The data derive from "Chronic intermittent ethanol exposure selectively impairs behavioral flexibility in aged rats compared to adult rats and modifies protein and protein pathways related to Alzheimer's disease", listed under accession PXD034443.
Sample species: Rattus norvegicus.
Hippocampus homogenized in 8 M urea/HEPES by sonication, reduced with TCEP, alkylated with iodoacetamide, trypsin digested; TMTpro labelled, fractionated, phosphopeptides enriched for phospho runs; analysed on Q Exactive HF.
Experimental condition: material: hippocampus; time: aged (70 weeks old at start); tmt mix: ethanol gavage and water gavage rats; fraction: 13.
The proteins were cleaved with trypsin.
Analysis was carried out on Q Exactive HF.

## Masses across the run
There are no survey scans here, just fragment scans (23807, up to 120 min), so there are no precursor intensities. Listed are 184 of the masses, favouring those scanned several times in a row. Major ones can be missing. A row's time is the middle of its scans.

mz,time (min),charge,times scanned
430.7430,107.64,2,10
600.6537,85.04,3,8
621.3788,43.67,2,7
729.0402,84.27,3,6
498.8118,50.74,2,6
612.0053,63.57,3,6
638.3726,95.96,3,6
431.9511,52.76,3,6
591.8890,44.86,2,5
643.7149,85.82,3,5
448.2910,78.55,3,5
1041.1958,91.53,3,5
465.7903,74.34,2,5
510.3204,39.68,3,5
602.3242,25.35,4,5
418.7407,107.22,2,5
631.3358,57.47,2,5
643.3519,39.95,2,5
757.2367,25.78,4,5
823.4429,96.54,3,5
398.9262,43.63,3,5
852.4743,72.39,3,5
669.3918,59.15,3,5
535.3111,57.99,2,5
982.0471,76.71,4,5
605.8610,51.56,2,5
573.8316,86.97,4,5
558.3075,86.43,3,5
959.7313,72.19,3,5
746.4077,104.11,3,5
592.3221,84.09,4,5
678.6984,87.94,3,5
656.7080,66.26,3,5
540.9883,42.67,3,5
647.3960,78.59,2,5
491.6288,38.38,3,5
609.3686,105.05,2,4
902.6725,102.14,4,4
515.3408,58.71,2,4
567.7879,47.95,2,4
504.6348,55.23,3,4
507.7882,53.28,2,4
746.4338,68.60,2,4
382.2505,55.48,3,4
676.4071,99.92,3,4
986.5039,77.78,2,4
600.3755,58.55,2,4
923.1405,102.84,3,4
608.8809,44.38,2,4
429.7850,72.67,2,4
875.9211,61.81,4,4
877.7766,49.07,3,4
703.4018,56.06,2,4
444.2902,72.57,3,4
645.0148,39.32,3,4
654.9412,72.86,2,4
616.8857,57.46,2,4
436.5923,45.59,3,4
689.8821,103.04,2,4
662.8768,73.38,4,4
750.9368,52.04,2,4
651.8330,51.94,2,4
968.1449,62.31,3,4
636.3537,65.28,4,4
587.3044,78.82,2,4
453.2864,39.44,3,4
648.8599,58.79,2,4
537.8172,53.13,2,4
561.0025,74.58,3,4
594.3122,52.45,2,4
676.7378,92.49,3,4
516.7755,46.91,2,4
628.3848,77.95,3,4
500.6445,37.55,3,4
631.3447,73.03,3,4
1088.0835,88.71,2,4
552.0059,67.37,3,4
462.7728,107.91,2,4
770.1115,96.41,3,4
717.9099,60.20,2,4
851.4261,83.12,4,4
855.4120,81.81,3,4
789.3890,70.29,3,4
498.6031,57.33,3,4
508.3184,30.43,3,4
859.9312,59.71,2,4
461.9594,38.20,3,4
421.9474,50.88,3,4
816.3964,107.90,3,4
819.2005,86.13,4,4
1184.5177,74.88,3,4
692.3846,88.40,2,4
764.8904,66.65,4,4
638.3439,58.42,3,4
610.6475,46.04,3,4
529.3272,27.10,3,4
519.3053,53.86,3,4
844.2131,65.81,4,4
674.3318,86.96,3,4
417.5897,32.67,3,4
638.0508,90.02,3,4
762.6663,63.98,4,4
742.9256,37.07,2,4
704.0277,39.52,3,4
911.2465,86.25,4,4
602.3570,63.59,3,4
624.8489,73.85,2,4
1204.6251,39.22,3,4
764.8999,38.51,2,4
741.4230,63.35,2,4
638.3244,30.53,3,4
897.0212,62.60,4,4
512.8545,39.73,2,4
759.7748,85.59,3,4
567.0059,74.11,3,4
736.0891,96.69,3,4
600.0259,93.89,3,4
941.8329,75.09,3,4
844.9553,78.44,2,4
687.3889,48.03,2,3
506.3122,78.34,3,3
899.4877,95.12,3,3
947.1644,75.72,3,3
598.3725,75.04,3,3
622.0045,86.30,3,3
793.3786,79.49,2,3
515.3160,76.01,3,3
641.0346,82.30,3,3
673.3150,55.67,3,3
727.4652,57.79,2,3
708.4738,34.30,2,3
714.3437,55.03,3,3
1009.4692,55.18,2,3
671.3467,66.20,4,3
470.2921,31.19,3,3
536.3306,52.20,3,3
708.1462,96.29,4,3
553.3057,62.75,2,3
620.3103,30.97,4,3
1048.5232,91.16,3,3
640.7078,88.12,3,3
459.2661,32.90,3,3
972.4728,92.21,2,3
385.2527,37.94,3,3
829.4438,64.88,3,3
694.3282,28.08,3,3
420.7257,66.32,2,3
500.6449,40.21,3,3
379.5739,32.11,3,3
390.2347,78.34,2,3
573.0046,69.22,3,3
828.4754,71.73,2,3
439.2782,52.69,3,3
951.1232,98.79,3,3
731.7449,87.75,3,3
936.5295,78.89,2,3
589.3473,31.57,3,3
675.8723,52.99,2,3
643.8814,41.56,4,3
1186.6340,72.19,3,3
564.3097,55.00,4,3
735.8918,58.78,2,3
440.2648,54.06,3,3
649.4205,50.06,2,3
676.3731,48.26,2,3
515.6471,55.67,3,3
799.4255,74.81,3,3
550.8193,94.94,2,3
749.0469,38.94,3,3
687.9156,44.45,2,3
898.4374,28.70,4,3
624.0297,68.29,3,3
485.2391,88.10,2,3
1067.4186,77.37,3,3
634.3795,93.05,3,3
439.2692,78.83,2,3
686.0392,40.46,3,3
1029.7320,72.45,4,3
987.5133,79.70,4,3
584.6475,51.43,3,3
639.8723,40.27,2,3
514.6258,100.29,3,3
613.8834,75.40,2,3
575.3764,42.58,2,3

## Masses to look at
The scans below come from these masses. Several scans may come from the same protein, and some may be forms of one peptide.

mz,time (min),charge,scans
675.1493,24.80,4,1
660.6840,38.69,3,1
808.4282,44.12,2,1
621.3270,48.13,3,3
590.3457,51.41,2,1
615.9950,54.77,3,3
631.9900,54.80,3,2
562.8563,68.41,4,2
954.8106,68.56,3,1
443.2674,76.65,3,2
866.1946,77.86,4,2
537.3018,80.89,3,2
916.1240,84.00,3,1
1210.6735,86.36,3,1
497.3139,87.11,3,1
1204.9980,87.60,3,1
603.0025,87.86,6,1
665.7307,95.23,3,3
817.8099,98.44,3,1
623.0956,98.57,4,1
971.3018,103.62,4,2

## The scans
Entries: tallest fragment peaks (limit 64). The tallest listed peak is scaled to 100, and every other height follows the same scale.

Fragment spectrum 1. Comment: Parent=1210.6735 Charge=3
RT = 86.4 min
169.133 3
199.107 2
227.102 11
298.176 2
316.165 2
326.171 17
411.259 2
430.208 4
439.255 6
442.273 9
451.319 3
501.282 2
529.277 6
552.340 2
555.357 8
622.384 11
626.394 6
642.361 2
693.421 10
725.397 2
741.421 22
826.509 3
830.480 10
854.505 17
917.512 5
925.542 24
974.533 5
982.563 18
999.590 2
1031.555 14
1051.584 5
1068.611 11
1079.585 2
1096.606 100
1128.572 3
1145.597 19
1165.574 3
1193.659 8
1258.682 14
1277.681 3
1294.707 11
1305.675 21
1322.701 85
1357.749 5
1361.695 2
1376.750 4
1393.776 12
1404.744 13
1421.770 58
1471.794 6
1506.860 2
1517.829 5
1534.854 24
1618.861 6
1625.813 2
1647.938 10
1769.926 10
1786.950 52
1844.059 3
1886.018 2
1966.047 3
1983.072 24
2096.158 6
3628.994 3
Proposed peptide: (+304.21)-HIADLAGNPEVILPVPAFNVINGGSHAGNK(+304.21)
How sure: high
Protein: Alpha-enolase (Eno1, P04764)
Annotation: [(199.11, "internal-PE-CO"), (227.10, "internal-PE"), (316.17, "internal-PAF"), (326.17, "internal-PEV"), (430.21, "internal-PAFN"), (439.26, "internal-PEVI"), (442.27, "b1"), (451.32, "y1"), (529.28, "internal-PAFNV"), (552.34, "internal-PEVIL"), (555.36, "b2"), (622.38, "y3"), (626.39, "b3"), (642.36, "internal-PAFNVI"), (693.42, "y4"), (741.42, "b4"), (826.51, "a5"), (830.48, "y5"), (854.51, "b5"), (917.51, "y6"), (925.54, "b6"), (974.53, "y7"), (982.56, "b7"), (1031.56, "y8"), (1068.61, "a8"), (1079.59, "b8-NH3"), (1096.61, "b8"), (1128.57, "y9-NH3"), (1145.60, "y9"), (1193.66, "b9"), (1258.68, "y10"), (1294.71, "a10"), (1305.68, "b10-NH3"), (1322.70, "b10"), (1357.75, "y11"), (1393.78, "a11"), (1404.74, "b11-NH3"), (1421.77, "b11"), (1471.79, "y12"), (1506.86, "a12"), (1517.83, "b12-NH3"), (1534.85, "b12"), (1618.86, "y13"), (1647.94, "b13"), (1769.93, "y15-NH3"), (1786.95, "y15"), (1844.06, "b15"), (1886.02, "y16"), (1966.05, "y17-NH3"), (1983.07, "y17"), (2096.16, "y18")]

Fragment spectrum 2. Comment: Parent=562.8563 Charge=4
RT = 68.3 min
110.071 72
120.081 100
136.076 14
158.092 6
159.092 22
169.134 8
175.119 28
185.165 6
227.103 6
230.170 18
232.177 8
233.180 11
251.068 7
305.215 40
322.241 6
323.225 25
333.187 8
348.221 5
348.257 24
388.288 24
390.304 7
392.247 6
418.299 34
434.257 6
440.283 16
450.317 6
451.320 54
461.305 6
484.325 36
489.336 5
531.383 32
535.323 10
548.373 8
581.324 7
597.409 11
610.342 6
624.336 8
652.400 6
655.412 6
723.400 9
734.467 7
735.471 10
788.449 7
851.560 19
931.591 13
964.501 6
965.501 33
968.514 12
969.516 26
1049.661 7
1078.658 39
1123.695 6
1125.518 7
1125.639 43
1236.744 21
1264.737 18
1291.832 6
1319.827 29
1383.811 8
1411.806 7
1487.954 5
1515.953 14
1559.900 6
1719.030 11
Proposed peptide: (+304.21)-IIPEEK(+304.21)PVHLPVLR
How sure: high
Protein: Prickle-like protein 1 (Prickle1, Q71QF9)
Annotation: [(110.07, "immonium H"), (158.09, "y1-NH3"), (175.12, "y1"), (305.22, "intact tag"), (390.30, "a1"), (418.30, "b1"), (484.33, "y4"), (531.38, "b2"), (597.41, "y5"), (734.47, "y6"), (788.45, "internal-PEEK(+304.21)")]

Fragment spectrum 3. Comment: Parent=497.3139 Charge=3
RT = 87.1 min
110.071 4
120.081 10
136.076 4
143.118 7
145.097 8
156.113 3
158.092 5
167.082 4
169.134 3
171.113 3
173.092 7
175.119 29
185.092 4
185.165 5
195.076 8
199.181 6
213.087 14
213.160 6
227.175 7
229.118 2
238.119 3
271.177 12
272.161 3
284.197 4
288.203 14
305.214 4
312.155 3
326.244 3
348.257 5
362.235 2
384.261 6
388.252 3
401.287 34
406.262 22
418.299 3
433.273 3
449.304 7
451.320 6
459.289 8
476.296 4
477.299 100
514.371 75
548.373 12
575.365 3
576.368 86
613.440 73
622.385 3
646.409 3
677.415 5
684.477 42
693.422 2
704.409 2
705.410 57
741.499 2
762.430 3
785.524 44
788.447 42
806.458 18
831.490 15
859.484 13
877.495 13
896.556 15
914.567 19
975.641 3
Proposed peptide: (+304.21)-TAVETAVLLLR
How sure: high
Protein: T-complex protein 1 subunit gamma (Cct3, Q6P502)
Annotation: [(143.12, "internal-AV-CO"), (145.10, "internal-TA-CO"), (158.09, "y1-NH3"), (171.11, "internal-AV"), (173.09, "internal-TA"), (175.12, "y1"), (185.17, "internal-VL-CO"), (199.18, "internal-LL-CO"), (213.16, "internal-VL"), (227.18, "internal-LL"), (229.12, "internal-VE"), (271.18, "y2-NH3"), (272.16, "internal-TAV"), (284.20, "internal-AVL"), (288.20, "y2"), (305.21, "intact tag"), (326.24, "internal-VLL"), (384.26, "y3-NH3"), (401.29, "y3"), (406.26, "b1"), (449.30, "a2"), (459.29, "b2-H2O"), (477.30, "b2"), (514.37, "y4"), (548.37, "a3"), (576.37, "b3"), (613.44, "y5"), (677.42, "a4"), (684.48, "y6"), (705.41, "b4"), (785.52, "y7"), (788.45, "b5-H2O"), (806.46, "b5"), (859.48, "b6-H2O"), (877.50, "b6"), (896.56, "y8-H2O"), (914.57, "y8")]

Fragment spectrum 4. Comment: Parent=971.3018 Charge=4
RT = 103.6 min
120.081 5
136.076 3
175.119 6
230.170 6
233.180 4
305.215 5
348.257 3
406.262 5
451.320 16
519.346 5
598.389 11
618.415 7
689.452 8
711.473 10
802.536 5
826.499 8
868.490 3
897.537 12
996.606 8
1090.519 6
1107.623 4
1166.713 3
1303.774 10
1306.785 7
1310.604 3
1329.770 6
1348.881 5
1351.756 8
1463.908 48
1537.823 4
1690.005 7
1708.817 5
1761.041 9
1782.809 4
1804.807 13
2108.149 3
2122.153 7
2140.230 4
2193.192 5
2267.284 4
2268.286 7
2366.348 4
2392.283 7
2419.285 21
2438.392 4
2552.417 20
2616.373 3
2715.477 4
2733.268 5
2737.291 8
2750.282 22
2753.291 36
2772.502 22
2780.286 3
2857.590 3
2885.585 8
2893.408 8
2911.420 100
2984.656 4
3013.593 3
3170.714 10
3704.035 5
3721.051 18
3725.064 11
Proposed peptide: no reliable match

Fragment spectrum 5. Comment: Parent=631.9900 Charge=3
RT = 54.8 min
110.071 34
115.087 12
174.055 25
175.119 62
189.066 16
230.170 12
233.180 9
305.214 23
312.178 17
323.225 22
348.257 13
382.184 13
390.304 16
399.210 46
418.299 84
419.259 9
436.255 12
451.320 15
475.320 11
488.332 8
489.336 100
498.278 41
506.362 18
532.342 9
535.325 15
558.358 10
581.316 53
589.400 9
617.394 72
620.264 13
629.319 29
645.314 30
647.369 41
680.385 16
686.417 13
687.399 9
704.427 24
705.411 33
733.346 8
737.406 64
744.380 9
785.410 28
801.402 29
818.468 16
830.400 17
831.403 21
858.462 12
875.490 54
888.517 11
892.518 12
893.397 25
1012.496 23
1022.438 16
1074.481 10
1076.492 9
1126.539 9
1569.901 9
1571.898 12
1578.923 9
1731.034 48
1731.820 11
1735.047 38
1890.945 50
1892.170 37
Proposed peptide: (+304.21)-LAQSNGW(+31.99)GVM(+15.99)VSHR
How sure: fairly high
Protein: Alpha-enolase (Eno1, P04764) (or a close relative)
Annotation: [(110.07, "immonium H"), (175.12, "y1"), (305.21, "intact tag"), (312.18, "y2"), (382.18, "y3-NH3"), (390.30, "a1"), (399.21, "y3"), (418.30, "b1"), (489.34, "b2"), (498.28, "y4"), (581.32, "y5-CH4SO"), (589.40, "a3"), (617.39, "b3"), (645.31, "y5"), (680.39, "y6-CH4SO"), (686.42, "b4-H2O"), (687.40, "b4-NH3"), (704.43, "b4"), (737.41, "y7-CH4SO"), (744.38, "y6"), (801.40, "y7"), (818.47, "b5"), (858.46, "b6-NH3"), (875.49, "b6"), (1012.50, "y9-CH4SO"), (1076.49, "y9"), (1126.54, "y10-CH4SO")]

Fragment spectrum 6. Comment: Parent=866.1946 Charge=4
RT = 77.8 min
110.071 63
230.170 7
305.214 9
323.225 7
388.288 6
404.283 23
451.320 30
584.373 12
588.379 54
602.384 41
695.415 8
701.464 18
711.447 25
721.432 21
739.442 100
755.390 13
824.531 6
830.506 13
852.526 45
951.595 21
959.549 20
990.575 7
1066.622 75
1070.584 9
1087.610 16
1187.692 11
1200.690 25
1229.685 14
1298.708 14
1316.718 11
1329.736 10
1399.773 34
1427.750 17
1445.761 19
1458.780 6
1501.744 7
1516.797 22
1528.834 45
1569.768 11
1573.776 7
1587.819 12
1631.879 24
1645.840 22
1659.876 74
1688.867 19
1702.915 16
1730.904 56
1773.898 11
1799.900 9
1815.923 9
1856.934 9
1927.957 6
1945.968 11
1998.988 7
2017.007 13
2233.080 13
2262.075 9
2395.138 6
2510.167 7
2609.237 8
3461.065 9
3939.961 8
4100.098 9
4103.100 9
Proposed peptide: (+304.21)-VPTHIVDYSEAEQTEEELQEEIHK(+304.21)
How sure: high
Protein: Mitochondrial Rho GTPase 2 (Rhot2, Q7TSA0)
Annotation: [(110.07, "immonium H"), (305.21, "intact tag"), (404.28, "b1"), (451.32, "y1"), (584.37, "b3-H2O"), (588.38, "y2"), (602.38, "b3"), (701.46, "y3"), (711.45, "a4"), (721.43, "b4-H2O"), (739.44, "b4"), (824.53, "a5"), (830.51, "y4"), (852.53, "b5"), (951.60, "b6"), (959.55, "y5"), (1066.62, "b7"), (1070.58, "y6-NH3"), (1087.61, "y6"), (1200.69, "y7"), (1229.69, "b8"), (1298.71, "b9-H2O"), (1316.72, "b9"), (1329.74, "y8"), (1427.75, "b10-H2O"), (1445.76, "b10"), (1458.78, "y9"), (1516.80, "b11"), (1587.82, "y10"), (1645.84, "b12"), (1688.87, "y11"), (1773.90, "b13"), (1799.90, "y12-NH3"), (1856.93, "b14-H2O"), (1927.96, "y13-H2O"), (1945.97, "y13"), (1998.99, "y14-H2O"), (2017.01, "y14"), (2233.08, "y16"), (2262.08, "b17")]

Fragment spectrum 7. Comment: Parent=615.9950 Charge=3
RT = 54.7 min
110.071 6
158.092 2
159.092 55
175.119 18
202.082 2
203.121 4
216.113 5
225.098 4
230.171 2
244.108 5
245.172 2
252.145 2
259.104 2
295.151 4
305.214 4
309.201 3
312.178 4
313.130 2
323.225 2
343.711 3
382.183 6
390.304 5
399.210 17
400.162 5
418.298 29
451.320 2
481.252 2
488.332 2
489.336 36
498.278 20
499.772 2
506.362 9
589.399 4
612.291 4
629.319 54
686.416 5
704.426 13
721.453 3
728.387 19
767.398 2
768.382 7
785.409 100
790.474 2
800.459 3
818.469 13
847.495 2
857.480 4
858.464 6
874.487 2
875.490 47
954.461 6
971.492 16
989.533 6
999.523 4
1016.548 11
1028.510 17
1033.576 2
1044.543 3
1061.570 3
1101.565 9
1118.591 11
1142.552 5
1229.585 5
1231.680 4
Against scan 5, this peptide measures about 47.99 Da lighter. The peaks in common include that scan's b2, b4, b5, b6, y1, y2, y3 and y4. Moved by the same mass: that scan's y9 to 1028.51.
Proposed peptide: (+304.21)-LAQSNGWGVMVSHR
How sure: high
Protein: Alpha-enolase (Eno1, P04764) (or a close relative)
Annotation: [(110.07, "immonium H"), (158.09, "y1-NH3"), (159.09, "immonium W"), (175.12, "y1"), (202.08, "internal-SN"), (216.11, "internal-GW-CO"), (225.10, "internal-SH"), (244.11, "internal-GW"), (259.10, "internal-SNG"), (295.15, "y2-NH3"), (305.21, "intact tag"), (312.18, "y2"), (382.18, "y3-NH3"), (390.30, "a1"), (399.21, "y3"), (418.30, "b1"), (481.25, "y4-NH3"), (489.34, "b2"), (498.28, "y4"), (589.40, "a3"), (612.29, "y5-NH3"), (629.32, "y5"), (686.42, "b4-H2O"), (704.43, "b4"), (728.39, "y6"), (767.40, "y7-H2O"), (768.38, "y7-NH3"), (785.41, "y7"), (790.47, "a5"), (800.46, "b5-H2O"), (818.47, "b5"), (847.50, "a6"), (857.48, "b6-H2O"), (858.46, "b6-NH3"), (875.49, "b6"), (954.46, "y8-NH3"), (971.49, "y8"), (1028.51, "y9"), (1033.58, "a7"), (1044.54, "b7-NH3"), (1061.57, "b7"), (1101.57, "b8-NH3"), (1118.59, "b8"), (1142.55, "y10"), (1229.59, "y11")]

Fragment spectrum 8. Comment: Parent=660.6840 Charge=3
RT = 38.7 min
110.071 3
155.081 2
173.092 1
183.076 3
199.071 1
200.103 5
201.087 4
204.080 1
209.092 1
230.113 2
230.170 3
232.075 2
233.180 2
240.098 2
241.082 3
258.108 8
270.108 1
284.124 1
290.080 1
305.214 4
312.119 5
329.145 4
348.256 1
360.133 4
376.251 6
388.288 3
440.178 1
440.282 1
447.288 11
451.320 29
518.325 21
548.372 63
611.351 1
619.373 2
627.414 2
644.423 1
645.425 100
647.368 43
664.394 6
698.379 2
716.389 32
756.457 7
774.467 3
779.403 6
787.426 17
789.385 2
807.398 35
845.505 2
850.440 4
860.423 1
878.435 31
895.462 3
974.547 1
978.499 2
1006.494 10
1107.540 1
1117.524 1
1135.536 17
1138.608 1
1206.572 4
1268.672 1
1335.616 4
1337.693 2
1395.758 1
Proposed peptide: (+304.21)-AAAEC(+57.02)AQEAEPPK(+304.21)
How sure: high
Protein: Protein unc-13 homolog A (Unc13a, Q62768)
Annotation: [(173.09, "internal-AE-CO"), (183.08, "internal-AE-H2O"), (200.10, "internal-AQ"), (201.09, "internal-AE"), (204.08, "internal-C(+57.02)A-CO"), (230.11, "internal-QE-CO"), (232.08, "internal-C(+57.02)A"), (240.10, "internal-QE-H2O"), (258.11, "internal-QE"), (290.08, "internal-EC(+57.02)"), (305.21, "intact tag"), (329.15, "internal-AQE"), (348.26, "a1"), (360.13, "internal-C(+57.02)AQ"), (376.25, "b1"), (447.29, "b2"), (451.32, "y1"), (518.33, "b3"), (548.37, "y2"), (619.37, "a4"), (627.41, "y3-H2O"), (645.43, "y3"), (647.37, "b4"), (756.46, "y4-H2O"), (774.47, "y4"), (779.40, "a5"), (789.39, "b5-H2O"), (807.40, "b5"), (845.51, "y5"), (850.44, "a6"), (860.42, "b6-H2O"), (878.44, "b6"), (974.55, "y6"), (978.50, "a7"), (1006.49, "b7"), (1107.54, "a8"), (1117.52, "b8-H2O"), (1135.54, "b8"), (1206.57, "b9"), (1335.62, "b10")]

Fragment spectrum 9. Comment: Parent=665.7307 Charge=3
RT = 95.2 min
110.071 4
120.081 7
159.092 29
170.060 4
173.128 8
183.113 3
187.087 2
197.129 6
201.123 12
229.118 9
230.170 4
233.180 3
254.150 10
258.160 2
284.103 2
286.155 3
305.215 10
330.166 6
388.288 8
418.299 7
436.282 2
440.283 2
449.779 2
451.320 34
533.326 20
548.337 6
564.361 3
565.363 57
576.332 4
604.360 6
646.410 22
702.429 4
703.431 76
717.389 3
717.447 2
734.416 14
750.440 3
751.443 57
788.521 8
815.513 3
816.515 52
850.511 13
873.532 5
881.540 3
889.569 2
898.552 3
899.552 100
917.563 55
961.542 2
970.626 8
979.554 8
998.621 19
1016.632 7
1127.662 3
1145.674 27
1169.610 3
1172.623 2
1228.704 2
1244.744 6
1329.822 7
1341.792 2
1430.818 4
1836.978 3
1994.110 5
Proposed peptide: (+304.21)-LDLGLTVEVWNK(+304.21)
How sure: high
Protein: Protein unc-13 homolog A (Unc13a, Q62768)
Annotation: [(159.09, "immonium W"), (173.13, "internal-TV-CO"), (183.11, "internal-TV-H2O"), (201.12, "internal-TV"), (229.12, "internal-DL"), (258.16, "internal-VW-CO"), (286.16, "internal-VW"), (305.22, "intact tag"), (330.17, "internal-TVE"), (418.30, "b1"), (451.32, "y1"), (533.33, "b2"), (548.34, "y2-NH3"), (565.36, "y2"), (646.41, "b3"), (703.43, "b4"), (734.42, "y3-NH3"), (751.44, "y3"), (788.52, "a5"), (816.52, "b5"), (850.51, "y4"), (889.57, "a6"), (899.55, "b6-H2O"), (917.56, "b6"), (961.54, "y5-H2O"), (979.55, "y5"), (998.62, "b7-H2O"), (1016.63, "b7"), (1127.66, "b8-H2O"), (1145.67, "b8"), (1244.74, "b9"), (1430.82, "b10")]

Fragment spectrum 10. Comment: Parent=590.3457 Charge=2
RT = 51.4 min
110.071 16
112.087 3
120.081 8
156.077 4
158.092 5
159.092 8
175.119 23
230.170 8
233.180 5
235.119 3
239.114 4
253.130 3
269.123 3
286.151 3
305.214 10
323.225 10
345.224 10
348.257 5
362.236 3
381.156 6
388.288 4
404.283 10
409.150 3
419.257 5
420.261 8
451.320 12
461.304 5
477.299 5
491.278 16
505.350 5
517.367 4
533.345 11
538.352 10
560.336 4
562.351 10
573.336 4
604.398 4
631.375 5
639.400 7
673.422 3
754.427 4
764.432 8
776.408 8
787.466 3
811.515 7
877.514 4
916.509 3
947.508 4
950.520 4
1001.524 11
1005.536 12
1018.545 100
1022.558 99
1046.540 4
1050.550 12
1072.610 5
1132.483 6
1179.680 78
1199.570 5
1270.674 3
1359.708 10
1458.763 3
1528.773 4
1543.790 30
Proposed peptide: (+304.21)-VLSC(+57.02)LQR
How sure: medium
Protein: F-box and leucine-rich repeat protein 18 (Fbxl18, D3ZU50), if the peptide is right
Annotation: [(112.09, "immonium R-NH3"), (158.09, "y1-NH3"), (175.12, "y1"), (286.15, "y2-NH3"), (305.21, "intact tag"), (404.28, "b1"), (517.37, "b2"), (604.40, "b3"), (764.43, "b4"), (776.41, "y6"), (877.51, "b5"), (1179.68, "parent")]
Probably co-isolated: (+304.21)-EM(+15.99)DRETLIDVAR, 3+, precursor 589.98. Ions: y3 345.22, y5 573.34, y7 787.47, y8 916.51, y9 1072.61

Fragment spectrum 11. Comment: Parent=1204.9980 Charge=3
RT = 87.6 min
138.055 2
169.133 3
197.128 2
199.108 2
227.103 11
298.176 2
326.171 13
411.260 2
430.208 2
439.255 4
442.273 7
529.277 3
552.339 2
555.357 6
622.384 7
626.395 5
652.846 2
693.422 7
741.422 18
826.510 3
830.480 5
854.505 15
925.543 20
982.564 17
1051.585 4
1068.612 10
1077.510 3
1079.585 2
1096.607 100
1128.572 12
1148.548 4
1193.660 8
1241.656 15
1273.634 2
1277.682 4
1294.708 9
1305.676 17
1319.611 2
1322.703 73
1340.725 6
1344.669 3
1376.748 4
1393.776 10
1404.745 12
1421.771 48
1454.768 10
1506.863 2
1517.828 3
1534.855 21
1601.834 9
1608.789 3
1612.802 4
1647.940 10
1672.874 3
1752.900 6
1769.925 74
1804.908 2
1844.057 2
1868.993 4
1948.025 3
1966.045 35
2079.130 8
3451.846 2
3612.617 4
Against scan 1, the neutral mass is about 17.03 Da lighter. Recurring here: scan 1's b10, b11, b12, b13, b15, y3, y4 and y5. Moved by the same mass: that scan's y9 to 1128.57, y10 to 1241.66, y11 to 1340.73, y12 to 1454.77, y13 to 1601.83.
Proposed peptide: (+304.21)-HIADLAGNPEVILPVPAFNVIN(-17.03)GGSHAGNK(+304.21)
How sure: medium
Protein: Alpha-enolase (Eno1, P04764), if the peptide is right
Annotation: [(169.13, "internal-PV-CO"), (197.13, "internal-PV"), (199.11, "internal-PE-CO"), (227.10, "internal-PE"), (326.17, "internal-PEV"), (430.21, "internal-PAFN"), (439.26, "internal-PEVI"), (442.27, "b1"), (529.28, "internal-PAFNV"), (552.34, "internal-PEVIL"), (555.36, "b2"), (622.38, "y3"), (626.40, "b3"), (652.85, "b10-H2O++"), (693.42, "y4"), (741.42, "b4"), (826.51, "a5"), (830.48, "y5"), (854.51, "b5"), (925.54, "b6"), (982.56, "b7"), (1068.61, "a8"), (1079.59, "b8-NH3"), (1096.61, "b8"), (1128.57, "y9"), (1193.66, "b9"), (1241.66, "y10"), (1294.71, "a10"), (1305.68, "b10-NH3"), (1322.70, "b10"), (1340.73, "y11"), (1393.78, "a11"), (1404.75, "b11-NH3"), (1421.77, "b11"), (1454.77, "y12"), (1506.86, "a12"), (1517.83, "b12-NH3"), (1534.86, "b12"), (1601.83, "y13"), (1647.94, "b13"), (1672.87, "y14"), (1752.90, "y15-NH3"), (1769.93, "y15"), (1844.06, "b15"), (1868.99, "y16"), (1948.03, "y17-H2O"), (1966.05, "y17"), (2079.13, "y18")]

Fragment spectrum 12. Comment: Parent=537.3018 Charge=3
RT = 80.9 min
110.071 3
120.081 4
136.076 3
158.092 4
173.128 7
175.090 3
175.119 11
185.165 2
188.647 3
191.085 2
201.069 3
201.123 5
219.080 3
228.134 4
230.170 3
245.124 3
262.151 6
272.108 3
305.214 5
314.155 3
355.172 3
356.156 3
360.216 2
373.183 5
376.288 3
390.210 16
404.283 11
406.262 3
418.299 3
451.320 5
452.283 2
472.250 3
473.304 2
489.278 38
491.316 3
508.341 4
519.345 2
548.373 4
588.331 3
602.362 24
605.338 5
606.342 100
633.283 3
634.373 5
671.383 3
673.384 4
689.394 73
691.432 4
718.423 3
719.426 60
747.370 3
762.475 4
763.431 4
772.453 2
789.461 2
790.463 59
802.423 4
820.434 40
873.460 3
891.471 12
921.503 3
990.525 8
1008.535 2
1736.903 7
Proposed peptide: (+304.21)-VSDLAMSLVQSR
How sure: high
Protein: Protein unc-13 homolog A (Unc13a, Q62768) (or a close relative)
Annotation: [(158.09, "y1-NH3"), (173.13, "internal-SL-CO"), (175.12, "y1"), (191.09, "internal-MS-CO"), (201.07, "internal-MS-H2O"), (201.12, "internal-SL"), (219.08, "internal-MS"), (228.13, "internal-VQ"), (245.12, "y2-NH3"), (262.15, "y2"), (305.21, "intact tag"), (373.18, "y3-NH3"), (376.29, "a1"), (390.21, "y3"), (404.28, "b1"), (472.25, "y4-NH3"), (473.30, "b2-H2O"), (489.28, "y4"), (491.32, "b2"), (588.33, "b3-H2O"), (602.36, "y5"), (606.34, "b3"), (671.38, "y6-H2O"), (689.39, "y6"), (691.43, "a4"), (719.43, "b4"), (772.45, "b5-H2O"), (790.46, "b5"), (802.42, "y7-H2O"), (820.43, "y7"), (873.46, "y8-H2O"), (891.47, "y8"), (921.50, "b6"), (990.53, "b7-H2O"), (1008.54, "b7")]

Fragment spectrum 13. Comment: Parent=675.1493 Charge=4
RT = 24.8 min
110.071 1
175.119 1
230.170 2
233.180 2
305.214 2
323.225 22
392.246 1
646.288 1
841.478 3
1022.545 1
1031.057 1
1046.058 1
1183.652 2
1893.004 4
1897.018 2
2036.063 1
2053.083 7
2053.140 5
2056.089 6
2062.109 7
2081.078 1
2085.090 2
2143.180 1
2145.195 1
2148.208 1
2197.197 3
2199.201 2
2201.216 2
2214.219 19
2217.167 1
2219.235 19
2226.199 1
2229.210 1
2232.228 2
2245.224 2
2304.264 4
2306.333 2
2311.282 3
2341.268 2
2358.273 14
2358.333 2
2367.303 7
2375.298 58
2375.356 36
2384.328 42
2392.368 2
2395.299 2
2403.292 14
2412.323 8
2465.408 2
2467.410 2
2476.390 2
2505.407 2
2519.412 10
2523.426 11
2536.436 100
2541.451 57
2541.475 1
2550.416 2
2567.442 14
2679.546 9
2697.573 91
Proposed peptide: unassigned

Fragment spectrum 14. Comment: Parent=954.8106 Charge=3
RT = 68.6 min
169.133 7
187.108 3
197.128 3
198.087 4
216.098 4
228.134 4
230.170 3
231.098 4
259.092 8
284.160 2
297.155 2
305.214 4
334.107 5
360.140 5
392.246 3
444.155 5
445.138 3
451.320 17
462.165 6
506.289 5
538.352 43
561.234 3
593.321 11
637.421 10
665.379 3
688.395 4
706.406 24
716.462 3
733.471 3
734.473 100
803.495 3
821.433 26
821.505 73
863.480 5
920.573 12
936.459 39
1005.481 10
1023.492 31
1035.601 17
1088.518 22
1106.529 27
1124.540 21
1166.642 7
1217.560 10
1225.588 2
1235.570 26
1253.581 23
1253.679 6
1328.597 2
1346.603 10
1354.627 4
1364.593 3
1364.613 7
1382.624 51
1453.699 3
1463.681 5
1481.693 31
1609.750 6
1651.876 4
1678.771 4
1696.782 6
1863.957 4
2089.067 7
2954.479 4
Proposed peptide: (+304.21)-SNSLDDSTEEVQSMDVSPVSK(+304.21)
How sure: high
Protein: MAP7 domain-containing protein 2 (Map7d2, D4A4L4)
Annotation: [(169.13, "internal-PV-CO"), (187.11, "internal-VS"), (197.13, "internal-PV"), (198.09, "internal-QS-H2O"), (216.10, "internal-QS"), (228.13, "internal-VQ"), (231.10, "internal-TE"), (259.09, "internal-EE"), (284.16, "internal-VSP"), (305.21, "intact tag"), (334.11, "internal-SMD"), (360.14, "internal-TEE"), (392.25, "b1"), (451.32, "y1"), (462.17, "internal-QSMD"), (506.29, "b2"), (538.35, "y2"), (593.32, "b3"), (637.42, "y3"), (688.40, "b4-H2O"), (706.41, "b4"), (716.46, "y4-H2O"), (734.47, "y4"), (803.50, "y5-H2O"), (821.43, "b5"), (821.51, "y5"), (920.57, "y6"), (936.46, "b6"), (1005.48, "b7-H2O"), (1023.49, "b7"), (1035.60, "y7"), (1106.53, "b8-H2O"), (1124.54, "b8"), (1166.64, "y8"), (1225.59, "a9"), (1235.57, "b9-H2O"), (1253.58, "b9"), (1253.68, "y9"), (1354.63, "a10"), (1364.61, "b10-H2O"), (1382.62, "b10"), (1453.70, "a11"), (1463.68, "b11-H2O"), (1481.69, "b11"), (1609.75, "b12"), (1678.77, "b13-H2O"), (1696.78, "b13")]

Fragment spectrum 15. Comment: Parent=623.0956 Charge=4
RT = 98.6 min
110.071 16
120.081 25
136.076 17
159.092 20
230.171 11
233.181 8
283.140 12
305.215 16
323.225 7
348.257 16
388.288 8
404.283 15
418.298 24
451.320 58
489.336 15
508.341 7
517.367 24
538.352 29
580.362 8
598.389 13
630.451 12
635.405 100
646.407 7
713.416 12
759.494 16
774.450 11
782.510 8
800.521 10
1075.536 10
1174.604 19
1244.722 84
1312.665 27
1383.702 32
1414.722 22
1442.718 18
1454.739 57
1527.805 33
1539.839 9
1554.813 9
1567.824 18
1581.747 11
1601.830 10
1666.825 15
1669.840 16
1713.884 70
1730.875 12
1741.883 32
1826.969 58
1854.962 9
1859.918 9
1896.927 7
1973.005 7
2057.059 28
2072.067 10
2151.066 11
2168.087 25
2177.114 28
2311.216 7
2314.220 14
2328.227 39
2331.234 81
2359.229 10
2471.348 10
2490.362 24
Proposed peptide: (+304.21)-LVIEEQSGPFIWIPSK(+304.21), carrying a calcium ion in place of two protons (+37.947 Da) at an undetermined site
How sure: fairly high
Protein: Disks large homolog 2 (Dlg2, Q63622)
Annotation: [(120.08, "immonium F"), (159.09, "immonium W"), (305.22, "intact tag"), (418.30, "b1"), (451.32, "y1"), (517.37, "b2"), (538.35, "y2"), (630.45, "b3"), (635.41, "y3"), (759.49, "b4"), (1414.72, "a10"), (1442.72, "b10"), (1713.88, "a12"), (1730.88, "y12"), (1741.88, "b12"), (1826.97, "a13"), (1854.96, "b13"), (1859.92, "y13"), (1973.01, "y14"), (2072.07, "y15")]

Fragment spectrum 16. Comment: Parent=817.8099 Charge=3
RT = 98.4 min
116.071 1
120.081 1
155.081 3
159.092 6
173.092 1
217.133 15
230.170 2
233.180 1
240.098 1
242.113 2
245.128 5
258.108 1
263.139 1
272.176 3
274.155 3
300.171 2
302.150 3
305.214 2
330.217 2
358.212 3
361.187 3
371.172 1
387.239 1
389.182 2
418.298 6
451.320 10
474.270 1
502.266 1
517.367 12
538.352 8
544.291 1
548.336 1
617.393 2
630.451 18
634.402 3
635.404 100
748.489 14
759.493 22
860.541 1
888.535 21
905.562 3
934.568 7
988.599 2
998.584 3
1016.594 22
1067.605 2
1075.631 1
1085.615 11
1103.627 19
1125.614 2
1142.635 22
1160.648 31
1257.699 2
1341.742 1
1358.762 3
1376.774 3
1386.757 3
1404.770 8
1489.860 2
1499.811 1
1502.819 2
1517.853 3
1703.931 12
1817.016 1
Against scan 15, the neutral mass is about 37.95 Da lighter. Shared peaks include that scan's b1, b2, b3, b4, y1, y2 and y3. Moved by the same mass: that scan's b10 to 1404.77, b12 to 1703.93, b13 to 1817.02.
Proposed peptide: (+304.21)-LVIEEQSGPFIWIPSK(+304.21)
How sure: high
Protein: Disks large homolog 2 (Dlg2, Q63622)
Annotation: [(120.08, "immonium F"), (155.08, "internal-GP"), (159.09, "immonium W"), (217.13, "internal-PF-CO"), (240.10, "internal-EQ-H2O"), (242.11, "internal-SGP"), (245.13, "internal-PF"), (258.11, "internal-EQ"), (272.18, "internal-IW-CO"), (300.17, "internal-IW"), (302.15, "internal-GPF"), (305.21, "intact tag"), (358.21, "internal-PFI"), (389.18, "internal-SGPF"), (418.30, "b1"), (451.32, "y1"), (517.37, "b2"), (538.35, "y2"), (544.29, "internal-PFIW"), (617.39, "y3-H2O"), (630.45, "b3"), (635.40, "y3"), (748.49, "y4"), (759.49, "b4"), (860.54, "a5"), (888.54, "b5"), (934.57, "y5"), (988.60, "a6"), (998.58, "b6-H2O"), (1016.59, "b6"), (1075.63, "a7"), (1085.62, "b7-H2O"), (1103.63, "b7"), (1142.64, "b8-H2O"), (1160.65, "b8"), (1257.70, "b9"), (1376.77, "a10"), (1386.76, "b10-H2O"), (1404.77, "b10"), (1489.86, "a11"), (1517.85, "b11"), (1703.93, "b12"), (1817.02, "b13")]

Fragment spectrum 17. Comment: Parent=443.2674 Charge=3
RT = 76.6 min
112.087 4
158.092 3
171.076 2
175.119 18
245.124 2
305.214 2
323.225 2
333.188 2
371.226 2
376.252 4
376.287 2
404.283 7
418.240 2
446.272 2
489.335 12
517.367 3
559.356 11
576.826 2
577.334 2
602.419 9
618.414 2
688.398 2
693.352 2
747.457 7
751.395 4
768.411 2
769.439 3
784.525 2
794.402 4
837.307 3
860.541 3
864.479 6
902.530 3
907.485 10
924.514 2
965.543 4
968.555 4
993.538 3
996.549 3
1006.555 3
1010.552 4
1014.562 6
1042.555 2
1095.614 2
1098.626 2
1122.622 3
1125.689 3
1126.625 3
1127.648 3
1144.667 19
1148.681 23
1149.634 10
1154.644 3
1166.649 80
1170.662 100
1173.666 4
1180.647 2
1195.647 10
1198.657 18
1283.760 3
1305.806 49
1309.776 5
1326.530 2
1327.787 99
Proposed peptide: (+304.21)-VLTEIIASR and a sodium ion in place of a proton (+21.982 Da), position not fixed by the fragments
How sure: low
Protein: Annexin A5 (Anxa5, P14668), if the peptide is right
Annotation: [(112.09, "immonium R-NH3"), (158.09, "y1-NH3"), (175.12, "y1"), (245.12, "y2-NH3"), (305.21, "intact tag"), (333.19, "y3"), (376.29, "a1"), (404.28, "b1"), (446.27, "y4"), (517.37, "b2"), (559.36, "y5"), (618.41, "b3"), (693.35, "y6-NH3"), (769.44, "b4"), (794.40, "y7-NH3"), (907.49, "y8-NH3"), (924.51, "y8"), (1327.79, "parent")]

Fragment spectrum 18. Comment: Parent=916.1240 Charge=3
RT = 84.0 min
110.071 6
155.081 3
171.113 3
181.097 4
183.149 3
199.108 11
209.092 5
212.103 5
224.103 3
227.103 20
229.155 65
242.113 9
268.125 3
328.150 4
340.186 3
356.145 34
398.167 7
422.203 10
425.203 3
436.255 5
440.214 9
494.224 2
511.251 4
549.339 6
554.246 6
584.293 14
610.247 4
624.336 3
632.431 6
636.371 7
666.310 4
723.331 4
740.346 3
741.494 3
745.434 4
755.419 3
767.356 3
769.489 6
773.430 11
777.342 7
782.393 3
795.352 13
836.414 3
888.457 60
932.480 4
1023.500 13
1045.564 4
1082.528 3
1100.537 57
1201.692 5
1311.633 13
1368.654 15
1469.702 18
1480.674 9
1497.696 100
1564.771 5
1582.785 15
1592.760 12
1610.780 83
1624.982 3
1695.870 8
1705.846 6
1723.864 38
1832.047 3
Proposed peptide: (+304.21)-MLSHDPDPNGELLPGSPTPEEPI
How sure: high
Protein: Monocarboxylate transporter 8 (SLC16A2, Q8K1P8)
Annotation: [(110.07, "immonium H"), (155.08, "internal-PG"), (171.11, "internal-PT-CO"), (181.10, "internal-PT-H2O"), (199.11, "internal-PT"), (209.09, "internal-PE-H2O"), (212.10, "internal-PN"), (224.10, "internal-PGS-H2O"), (227.10, "internal-PE"), (229.16, "y2"), (242.11, "internal-PGS"), (328.15, "internal-TPE"), (340.19, "y3-H2O"), (356.15, "internal-PEE"), (398.17, "internal-PNGE"), (425.20, "internal-PTPE"), (436.26, "b1"), (440.21, "internal-PGSPT"), (511.25, "internal-PNGEL"), (549.34, "b2"), (554.25, "internal-PTPEE"), (584.29, "y5"), (610.25, "internal-PDPNGE"), (624.34, "internal-PNGELL"), (636.37, "b3"), (740.35, "b11-H2O++"), (745.43, "a4"), (755.42, "b4-H2O"), (773.43, "b4"), (782.39, "y7"), (888.46, "b5"), (1023.50, "y10"), (1082.53, "b7-H2O"), (1100.54, "b7"), (1311.63, "b9"), (1368.65, "b10"), (1469.70, "a11"), (1480.67, "b11-NH3"), (1497.70, "b11"), (1582.79, "a12"), (1592.76, "b12-H2O"), (1610.78, "b12"), (1695.87, "a13"), (1705.85, "b13-H2O"), (1723.86, "b13")]

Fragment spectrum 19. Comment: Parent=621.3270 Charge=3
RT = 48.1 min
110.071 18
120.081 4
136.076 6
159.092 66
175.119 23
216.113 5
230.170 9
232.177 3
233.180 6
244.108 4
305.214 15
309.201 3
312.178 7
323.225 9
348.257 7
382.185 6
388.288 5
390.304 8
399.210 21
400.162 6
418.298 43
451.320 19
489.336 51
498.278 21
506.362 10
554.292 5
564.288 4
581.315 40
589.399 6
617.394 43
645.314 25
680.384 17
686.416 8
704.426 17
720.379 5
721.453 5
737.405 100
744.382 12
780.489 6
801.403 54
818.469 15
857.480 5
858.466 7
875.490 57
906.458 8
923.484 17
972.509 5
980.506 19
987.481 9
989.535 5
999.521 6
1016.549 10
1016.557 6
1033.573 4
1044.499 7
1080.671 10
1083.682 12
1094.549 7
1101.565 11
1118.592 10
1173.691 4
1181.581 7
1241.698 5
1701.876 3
Relative to scan 7, the neutral mass is about 16.00 Da heavier. The peaks in common include scan 7's b4, b5, b6, b8, y1, y2, y3 and y4. Shifted by that mass: scan 7's y5 to 645.31, y6 to 744.38, y7 to 801.40, y8 to 987.48, y9 to 1044.50.
Proposed peptide: (+304.21)-LAQSNGWGVM(+15.99)VSHR
How sure: high
Protein: Alpha-enolase (Eno1, P04764) (or a close relative)
Annotation: [(110.07, "immonium H"), (159.09, "immonium W"), (175.12, "y1"), (216.11, "internal-GW-CO"), (244.11, "internal-GW"), (305.21, "intact tag"), (312.18, "y2"), (382.19, "y3-NH3"), (390.30, "a1"), (399.21, "y3"), (418.30, "b1"), (489.34, "b2"), (498.28, "y4"), (581.32, "y5-CH4SO"), (589.40, "a3"), (617.39, "b3"), (645.31, "y5"), (680.38, "y6-CH4SO"), (686.42, "b4-H2O"), (704.43, "b4"), (737.41, "y7-CH4SO"), (744.38, "y6"), (801.40, "y7"), (818.47, "b5"), (857.48, "b6-H2O"), (858.47, "b6-NH3"), (875.49, "b6"), (923.48, "y8-CH4SO"), (980.51, "y9-CH4SO"), (987.48, "y8"), (1044.50, "y9"), (1094.55, "y10-CH4SO"), (1101.57, "b8-NH3"), (1118.59, "b8"), (1181.58, "y11-CH4SO")]

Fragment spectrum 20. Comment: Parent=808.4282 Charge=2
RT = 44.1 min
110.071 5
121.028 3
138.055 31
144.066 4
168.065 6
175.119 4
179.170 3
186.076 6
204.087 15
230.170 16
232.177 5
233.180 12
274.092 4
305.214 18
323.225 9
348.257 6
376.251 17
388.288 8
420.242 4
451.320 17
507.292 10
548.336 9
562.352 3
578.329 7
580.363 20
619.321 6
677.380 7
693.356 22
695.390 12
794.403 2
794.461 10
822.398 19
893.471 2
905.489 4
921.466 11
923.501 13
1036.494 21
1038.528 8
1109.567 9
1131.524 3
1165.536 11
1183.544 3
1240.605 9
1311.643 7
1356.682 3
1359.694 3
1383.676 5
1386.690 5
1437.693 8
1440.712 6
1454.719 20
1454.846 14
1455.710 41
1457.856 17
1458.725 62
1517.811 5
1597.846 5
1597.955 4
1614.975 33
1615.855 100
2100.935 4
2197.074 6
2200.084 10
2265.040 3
Proposed peptide: (+304.21)-AMADEVN(+0.98)EK(+304.21)
How sure: high
Protein: Caveolin-1 (Cav1, P41350)
Annotation: [(305.21, "intact tag"), (348.26, "a1"), (376.25, "b1"), (451.32, "y1"), (507.29, "b2"), (562.35, "y2-H2O"), (578.33, "b3"), (580.36, "y2"), (677.38, "y3-H2O"), (693.36, "b4"), (695.39, "y3"), (794.40, "a5"), (794.46, "y4"), (822.40, "b5"), (893.47, "a6"), (905.49, "y5-H2O"), (921.47, "b6"), (923.50, "y5"), (1036.49, "b7"), (1038.53, "y6"), (1109.57, "y7"), (1165.54, "b8"), (1240.61, "y8"), (1615.86, "parent")]

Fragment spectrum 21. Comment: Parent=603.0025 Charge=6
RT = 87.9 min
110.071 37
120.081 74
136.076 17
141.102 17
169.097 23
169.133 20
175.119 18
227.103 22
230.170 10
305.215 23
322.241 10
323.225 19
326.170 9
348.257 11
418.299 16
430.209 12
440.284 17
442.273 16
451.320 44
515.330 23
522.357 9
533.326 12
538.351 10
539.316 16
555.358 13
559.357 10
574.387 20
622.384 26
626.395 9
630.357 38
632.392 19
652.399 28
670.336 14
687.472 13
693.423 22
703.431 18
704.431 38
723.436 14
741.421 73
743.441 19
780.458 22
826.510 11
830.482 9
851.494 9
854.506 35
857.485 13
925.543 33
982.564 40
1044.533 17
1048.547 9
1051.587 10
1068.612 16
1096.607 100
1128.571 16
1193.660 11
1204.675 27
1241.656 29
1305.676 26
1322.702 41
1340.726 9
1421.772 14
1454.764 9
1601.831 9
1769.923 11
Against scan 1, this peptide measures about 17.03 Da lighter. The peaks in common include scan 1's b8, b9, b10, b11, y1, y3, y4 and y5. Moved by the same mass: scan 1's y9 to 1128.57, y10 to 1241.66, y11 to 1340.73, y12 to 1454.76, y13 to 1601.83.
Proposed peptide: (+304.21)-HIADLAGNPEVILPVPAFNVIN(-17.03)GGSHAGNK(+304.21)
How sure: medium
Protein: Alpha-enolase (Eno1, P04764), if the peptide is right
Annotation: [(110.07, "immonium H"), (120.08, "immonium F"), (141.10, "internal-PA-CO"), (169.10, "internal-PA"), (227.10, "internal-PE"), (305.22, "intact tag"), (326.17, "internal-PEV"), (430.21, "internal-PAFN"), (442.27, "b1"), (451.32, "y1"), (555.36, "b2"), (622.38, "y3"), (626.40, "b3"), (693.42, "y4"), (741.42, "b4"), (826.51, "a5"), (830.48, "y5"), (854.51, "b5"), (925.54, "b6"), (982.56, "b7"), (1068.61, "a8"), (1096.61, "b8"), (1128.57, "y9"), (1193.66, "b9"), (1241.66, "y10"), (1305.68, "b10-NH3"), (1322.70, "b10"), (1340.73, "y11"), (1421.77, "b11"), (1454.76, "y12"), (1601.83, "y13"), (1769.92, "y15")]

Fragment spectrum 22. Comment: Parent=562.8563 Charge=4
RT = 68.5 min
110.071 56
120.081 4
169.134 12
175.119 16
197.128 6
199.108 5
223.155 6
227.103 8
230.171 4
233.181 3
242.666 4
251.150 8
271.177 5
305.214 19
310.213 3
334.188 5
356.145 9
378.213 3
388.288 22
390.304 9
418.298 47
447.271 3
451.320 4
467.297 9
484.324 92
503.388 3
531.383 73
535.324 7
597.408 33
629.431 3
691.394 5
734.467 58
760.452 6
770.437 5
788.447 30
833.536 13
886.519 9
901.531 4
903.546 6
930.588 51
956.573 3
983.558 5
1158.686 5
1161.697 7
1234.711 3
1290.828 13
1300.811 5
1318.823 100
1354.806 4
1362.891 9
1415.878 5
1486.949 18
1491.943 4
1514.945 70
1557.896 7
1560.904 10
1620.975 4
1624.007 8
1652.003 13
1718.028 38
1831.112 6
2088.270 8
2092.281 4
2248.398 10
The same precursor as scan 2 and at about the same time. The peaks in common include scan 2's b1, b2, y1, y4, y5 and y6.
Proposed peptide: (+304.21)-IIPEEK(+304.21)PVHLPVLR
How sure: high
Protein: Prickle-like protein 1 (Prickle1, Q71QF9)
Annotation: [(110.07, "immonium H"), (169.13, "internal-PV-CO"), (175.12, "y1"), (197.13, "internal-PV"), (199.11, "internal-PE-CO"), (223.16, "internal-HL-CO"), (227.10, "internal-PE"), (242.67, "y4++"), (251.15, "internal-HL"), (271.18, "y2-NH3"), (305.21, "intact tag"), (310.21, "internal-LPV"), (334.19, "internal-PVH"), (356.15, "internal-PEE"), (390.30, "a1"), (418.30, "b1"), (447.27, "internal-PVHL"), (467.30, "y4-NH3"), (484.32, "y4"), (503.39, "a2"), (531.38, "b2"), (597.41, "y5"), (629.43, "internal-K(+304.21)PV"), (691.39, "internal-EEK(+304.21)"), (734.47, "y6"), (788.45, "internal-PEEK(+304.21)"), (833.54, "y7"), (886.52, "b5"), (930.59, "y8"), (1290.83, "a6"), (1300.81, "b6-H2O"), (1318.82, "b6"), (1362.89, "y9"), (1415.88, "b7"), (1486.95, "a8"), (1491.94, "y10"), (1514.95, "b8"), (1620.98, "y11"), (1624.01, "a9"), (1652.00, "b9"), (1718.03, "y12"), (1831.11, "y13"), (2248.40, "parent")]

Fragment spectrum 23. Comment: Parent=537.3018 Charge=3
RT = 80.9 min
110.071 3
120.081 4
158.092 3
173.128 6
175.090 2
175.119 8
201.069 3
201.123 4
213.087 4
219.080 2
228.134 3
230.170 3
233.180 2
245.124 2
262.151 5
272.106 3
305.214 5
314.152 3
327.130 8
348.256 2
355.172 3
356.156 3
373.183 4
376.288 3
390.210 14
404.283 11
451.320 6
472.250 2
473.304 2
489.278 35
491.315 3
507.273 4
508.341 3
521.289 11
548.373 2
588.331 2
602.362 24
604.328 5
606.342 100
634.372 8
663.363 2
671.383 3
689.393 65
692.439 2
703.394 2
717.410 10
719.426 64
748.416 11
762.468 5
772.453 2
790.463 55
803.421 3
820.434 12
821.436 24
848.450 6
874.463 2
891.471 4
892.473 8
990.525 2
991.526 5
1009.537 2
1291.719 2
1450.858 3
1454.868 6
Same precursor as scan 12 and at about the same time. The peaks in common include scan 12's y1, y2, y3, y4, y5, y6, y7 and y8.
Proposed peptide: (+304.21)-VSDLAMSLVQSR
How sure: high
Protein: Protein unc-13 homolog A (Unc13a, Q62768) (or a close relative)
Annotation: [(158.09, "y1-NH3"), (173.13, "internal-SL-CO"), (175.12, "y1"), (201.07, "internal-MS-H2O"), (201.12, "internal-SL"), (219.08, "internal-MS"), (228.13, "internal-VQ"), (245.12, "y2-NH3"), (262.15, "y2"), (305.21, "intact tag"), (373.18, "y3-NH3"), (376.29, "a1"), (390.21, "y3"), (404.28, "b1"), (472.25, "y4-NH3"), (473.30, "b2-H2O"), (489.28, "y4"), (491.32, "b2"), (588.33, "b3-H2O"), (602.36, "y5"), (606.34, "b3"), (671.38, "y6-H2O"), (689.39, "y6"), (719.43, "b4"), (762.47, "a5"), (772.45, "b5-H2O"), (790.46, "b5"), (820.43, "y7"), (891.47, "y8"), (990.53, "b7-H2O")]

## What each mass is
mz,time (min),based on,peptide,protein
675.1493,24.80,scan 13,not assigned,-
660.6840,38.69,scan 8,(+304.21)-AAAEC(+57.02)AQEAEPPK(+304.21),Unc13a
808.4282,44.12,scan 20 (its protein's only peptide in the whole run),(+304.21)-AMADEVN(+0.98)EK(+304.21),Cav1 (rests on one peptide)
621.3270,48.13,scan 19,(+304.21)-LAQSNGWGVM(+15.99)VSHR,Eno1 (or a close relative)
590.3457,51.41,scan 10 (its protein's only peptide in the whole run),(+304.21)-VLSC(+57.02)LQR (uncertain),"Fbxl18, if the peptide is right (rests on one peptide)"
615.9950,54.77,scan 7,(+304.21)-LAQSNGWGVMVSHR,Eno1 (or a close relative)
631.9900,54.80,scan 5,(+304.21)-LAQSNGW(+31.99)GVM(+15.99)VSHR,Eno1 (or a close relative)
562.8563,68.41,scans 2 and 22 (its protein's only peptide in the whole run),(+304.21)-IIPEEK(+304.21)PVHLPVLR,Prickle1 (rests on one peptide)
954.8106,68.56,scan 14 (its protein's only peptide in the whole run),(+304.21)-SNSLDDSTEEVQSMDVSPVSK(+304.21),Map7d2 (rests on one peptide)
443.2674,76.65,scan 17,(+304.21)-VLTEIIASR + a sodium ion in place of a proton (+21.982 Da) (site open) (only a guess),"Anxa5, if the peptide is right"
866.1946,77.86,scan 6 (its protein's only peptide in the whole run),(+304.21)-VPTHIVDYSEAEQTEEELQEEIHK(+304.21),Rhot2 (rests on one peptide)
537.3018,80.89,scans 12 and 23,(+304.21)-VSDLAMSLVQSR,Unc13a (or a close relative)
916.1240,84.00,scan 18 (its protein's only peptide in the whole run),(+304.21)-MLSHDPDPNGELLPGSPTPEEPI,SLC16A2 (rests on one peptide)
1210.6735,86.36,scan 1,(+304.21)-HIADLAGNPEVILPVPAFNVINGGSHAGNK(+304.21),Eno1
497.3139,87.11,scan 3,(+304.21)-TAVETAVLLLR,Cct3
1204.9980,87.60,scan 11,(+304.21)-HIADLAGNPEVILPVPAFNVIN(-17.03)GGSHAGNK(+304.21) (uncertain),"Eno1, if the peptide is right"
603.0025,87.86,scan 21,(+304.21)-HIADLAGNPEVILPVPAFNVIN(-17.03)GGSHAGNK(+304.21) (uncertain),"Eno1, if the peptide is right"
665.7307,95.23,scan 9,(+304.21)-LDLGLTVEVWNK(+304.21),Unc13a
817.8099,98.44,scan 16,(+304.21)-LVIEEQSGPFIWIPSK(+304.21),Dlg2
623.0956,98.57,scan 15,(+304.21)-LVIEEQSGPFIWIPSK(+304.21) with a calcium ion in place of two protons (+37.947 Da); the site is not settled,Dlg2
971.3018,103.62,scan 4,not assigned,-

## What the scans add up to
- Scans 1, 5, 7 and 19: 2 peptides of Alpha-enolase (Eno1, P04764). These scans cover residues 133-162 and 359-372 of its 434 residues. 1 of the peptides could also come from a close relative. Scans 11 and 21 may belong here too.
- Scans 8, 9, 12 and 23: 3 peptides of Protein unc-13 homolog A (Unc13a, Q62768). These scans cover residues 56-67, 425-437 and 516-527 of its 1735 residues. 1 of the peptides could also come from a close relative.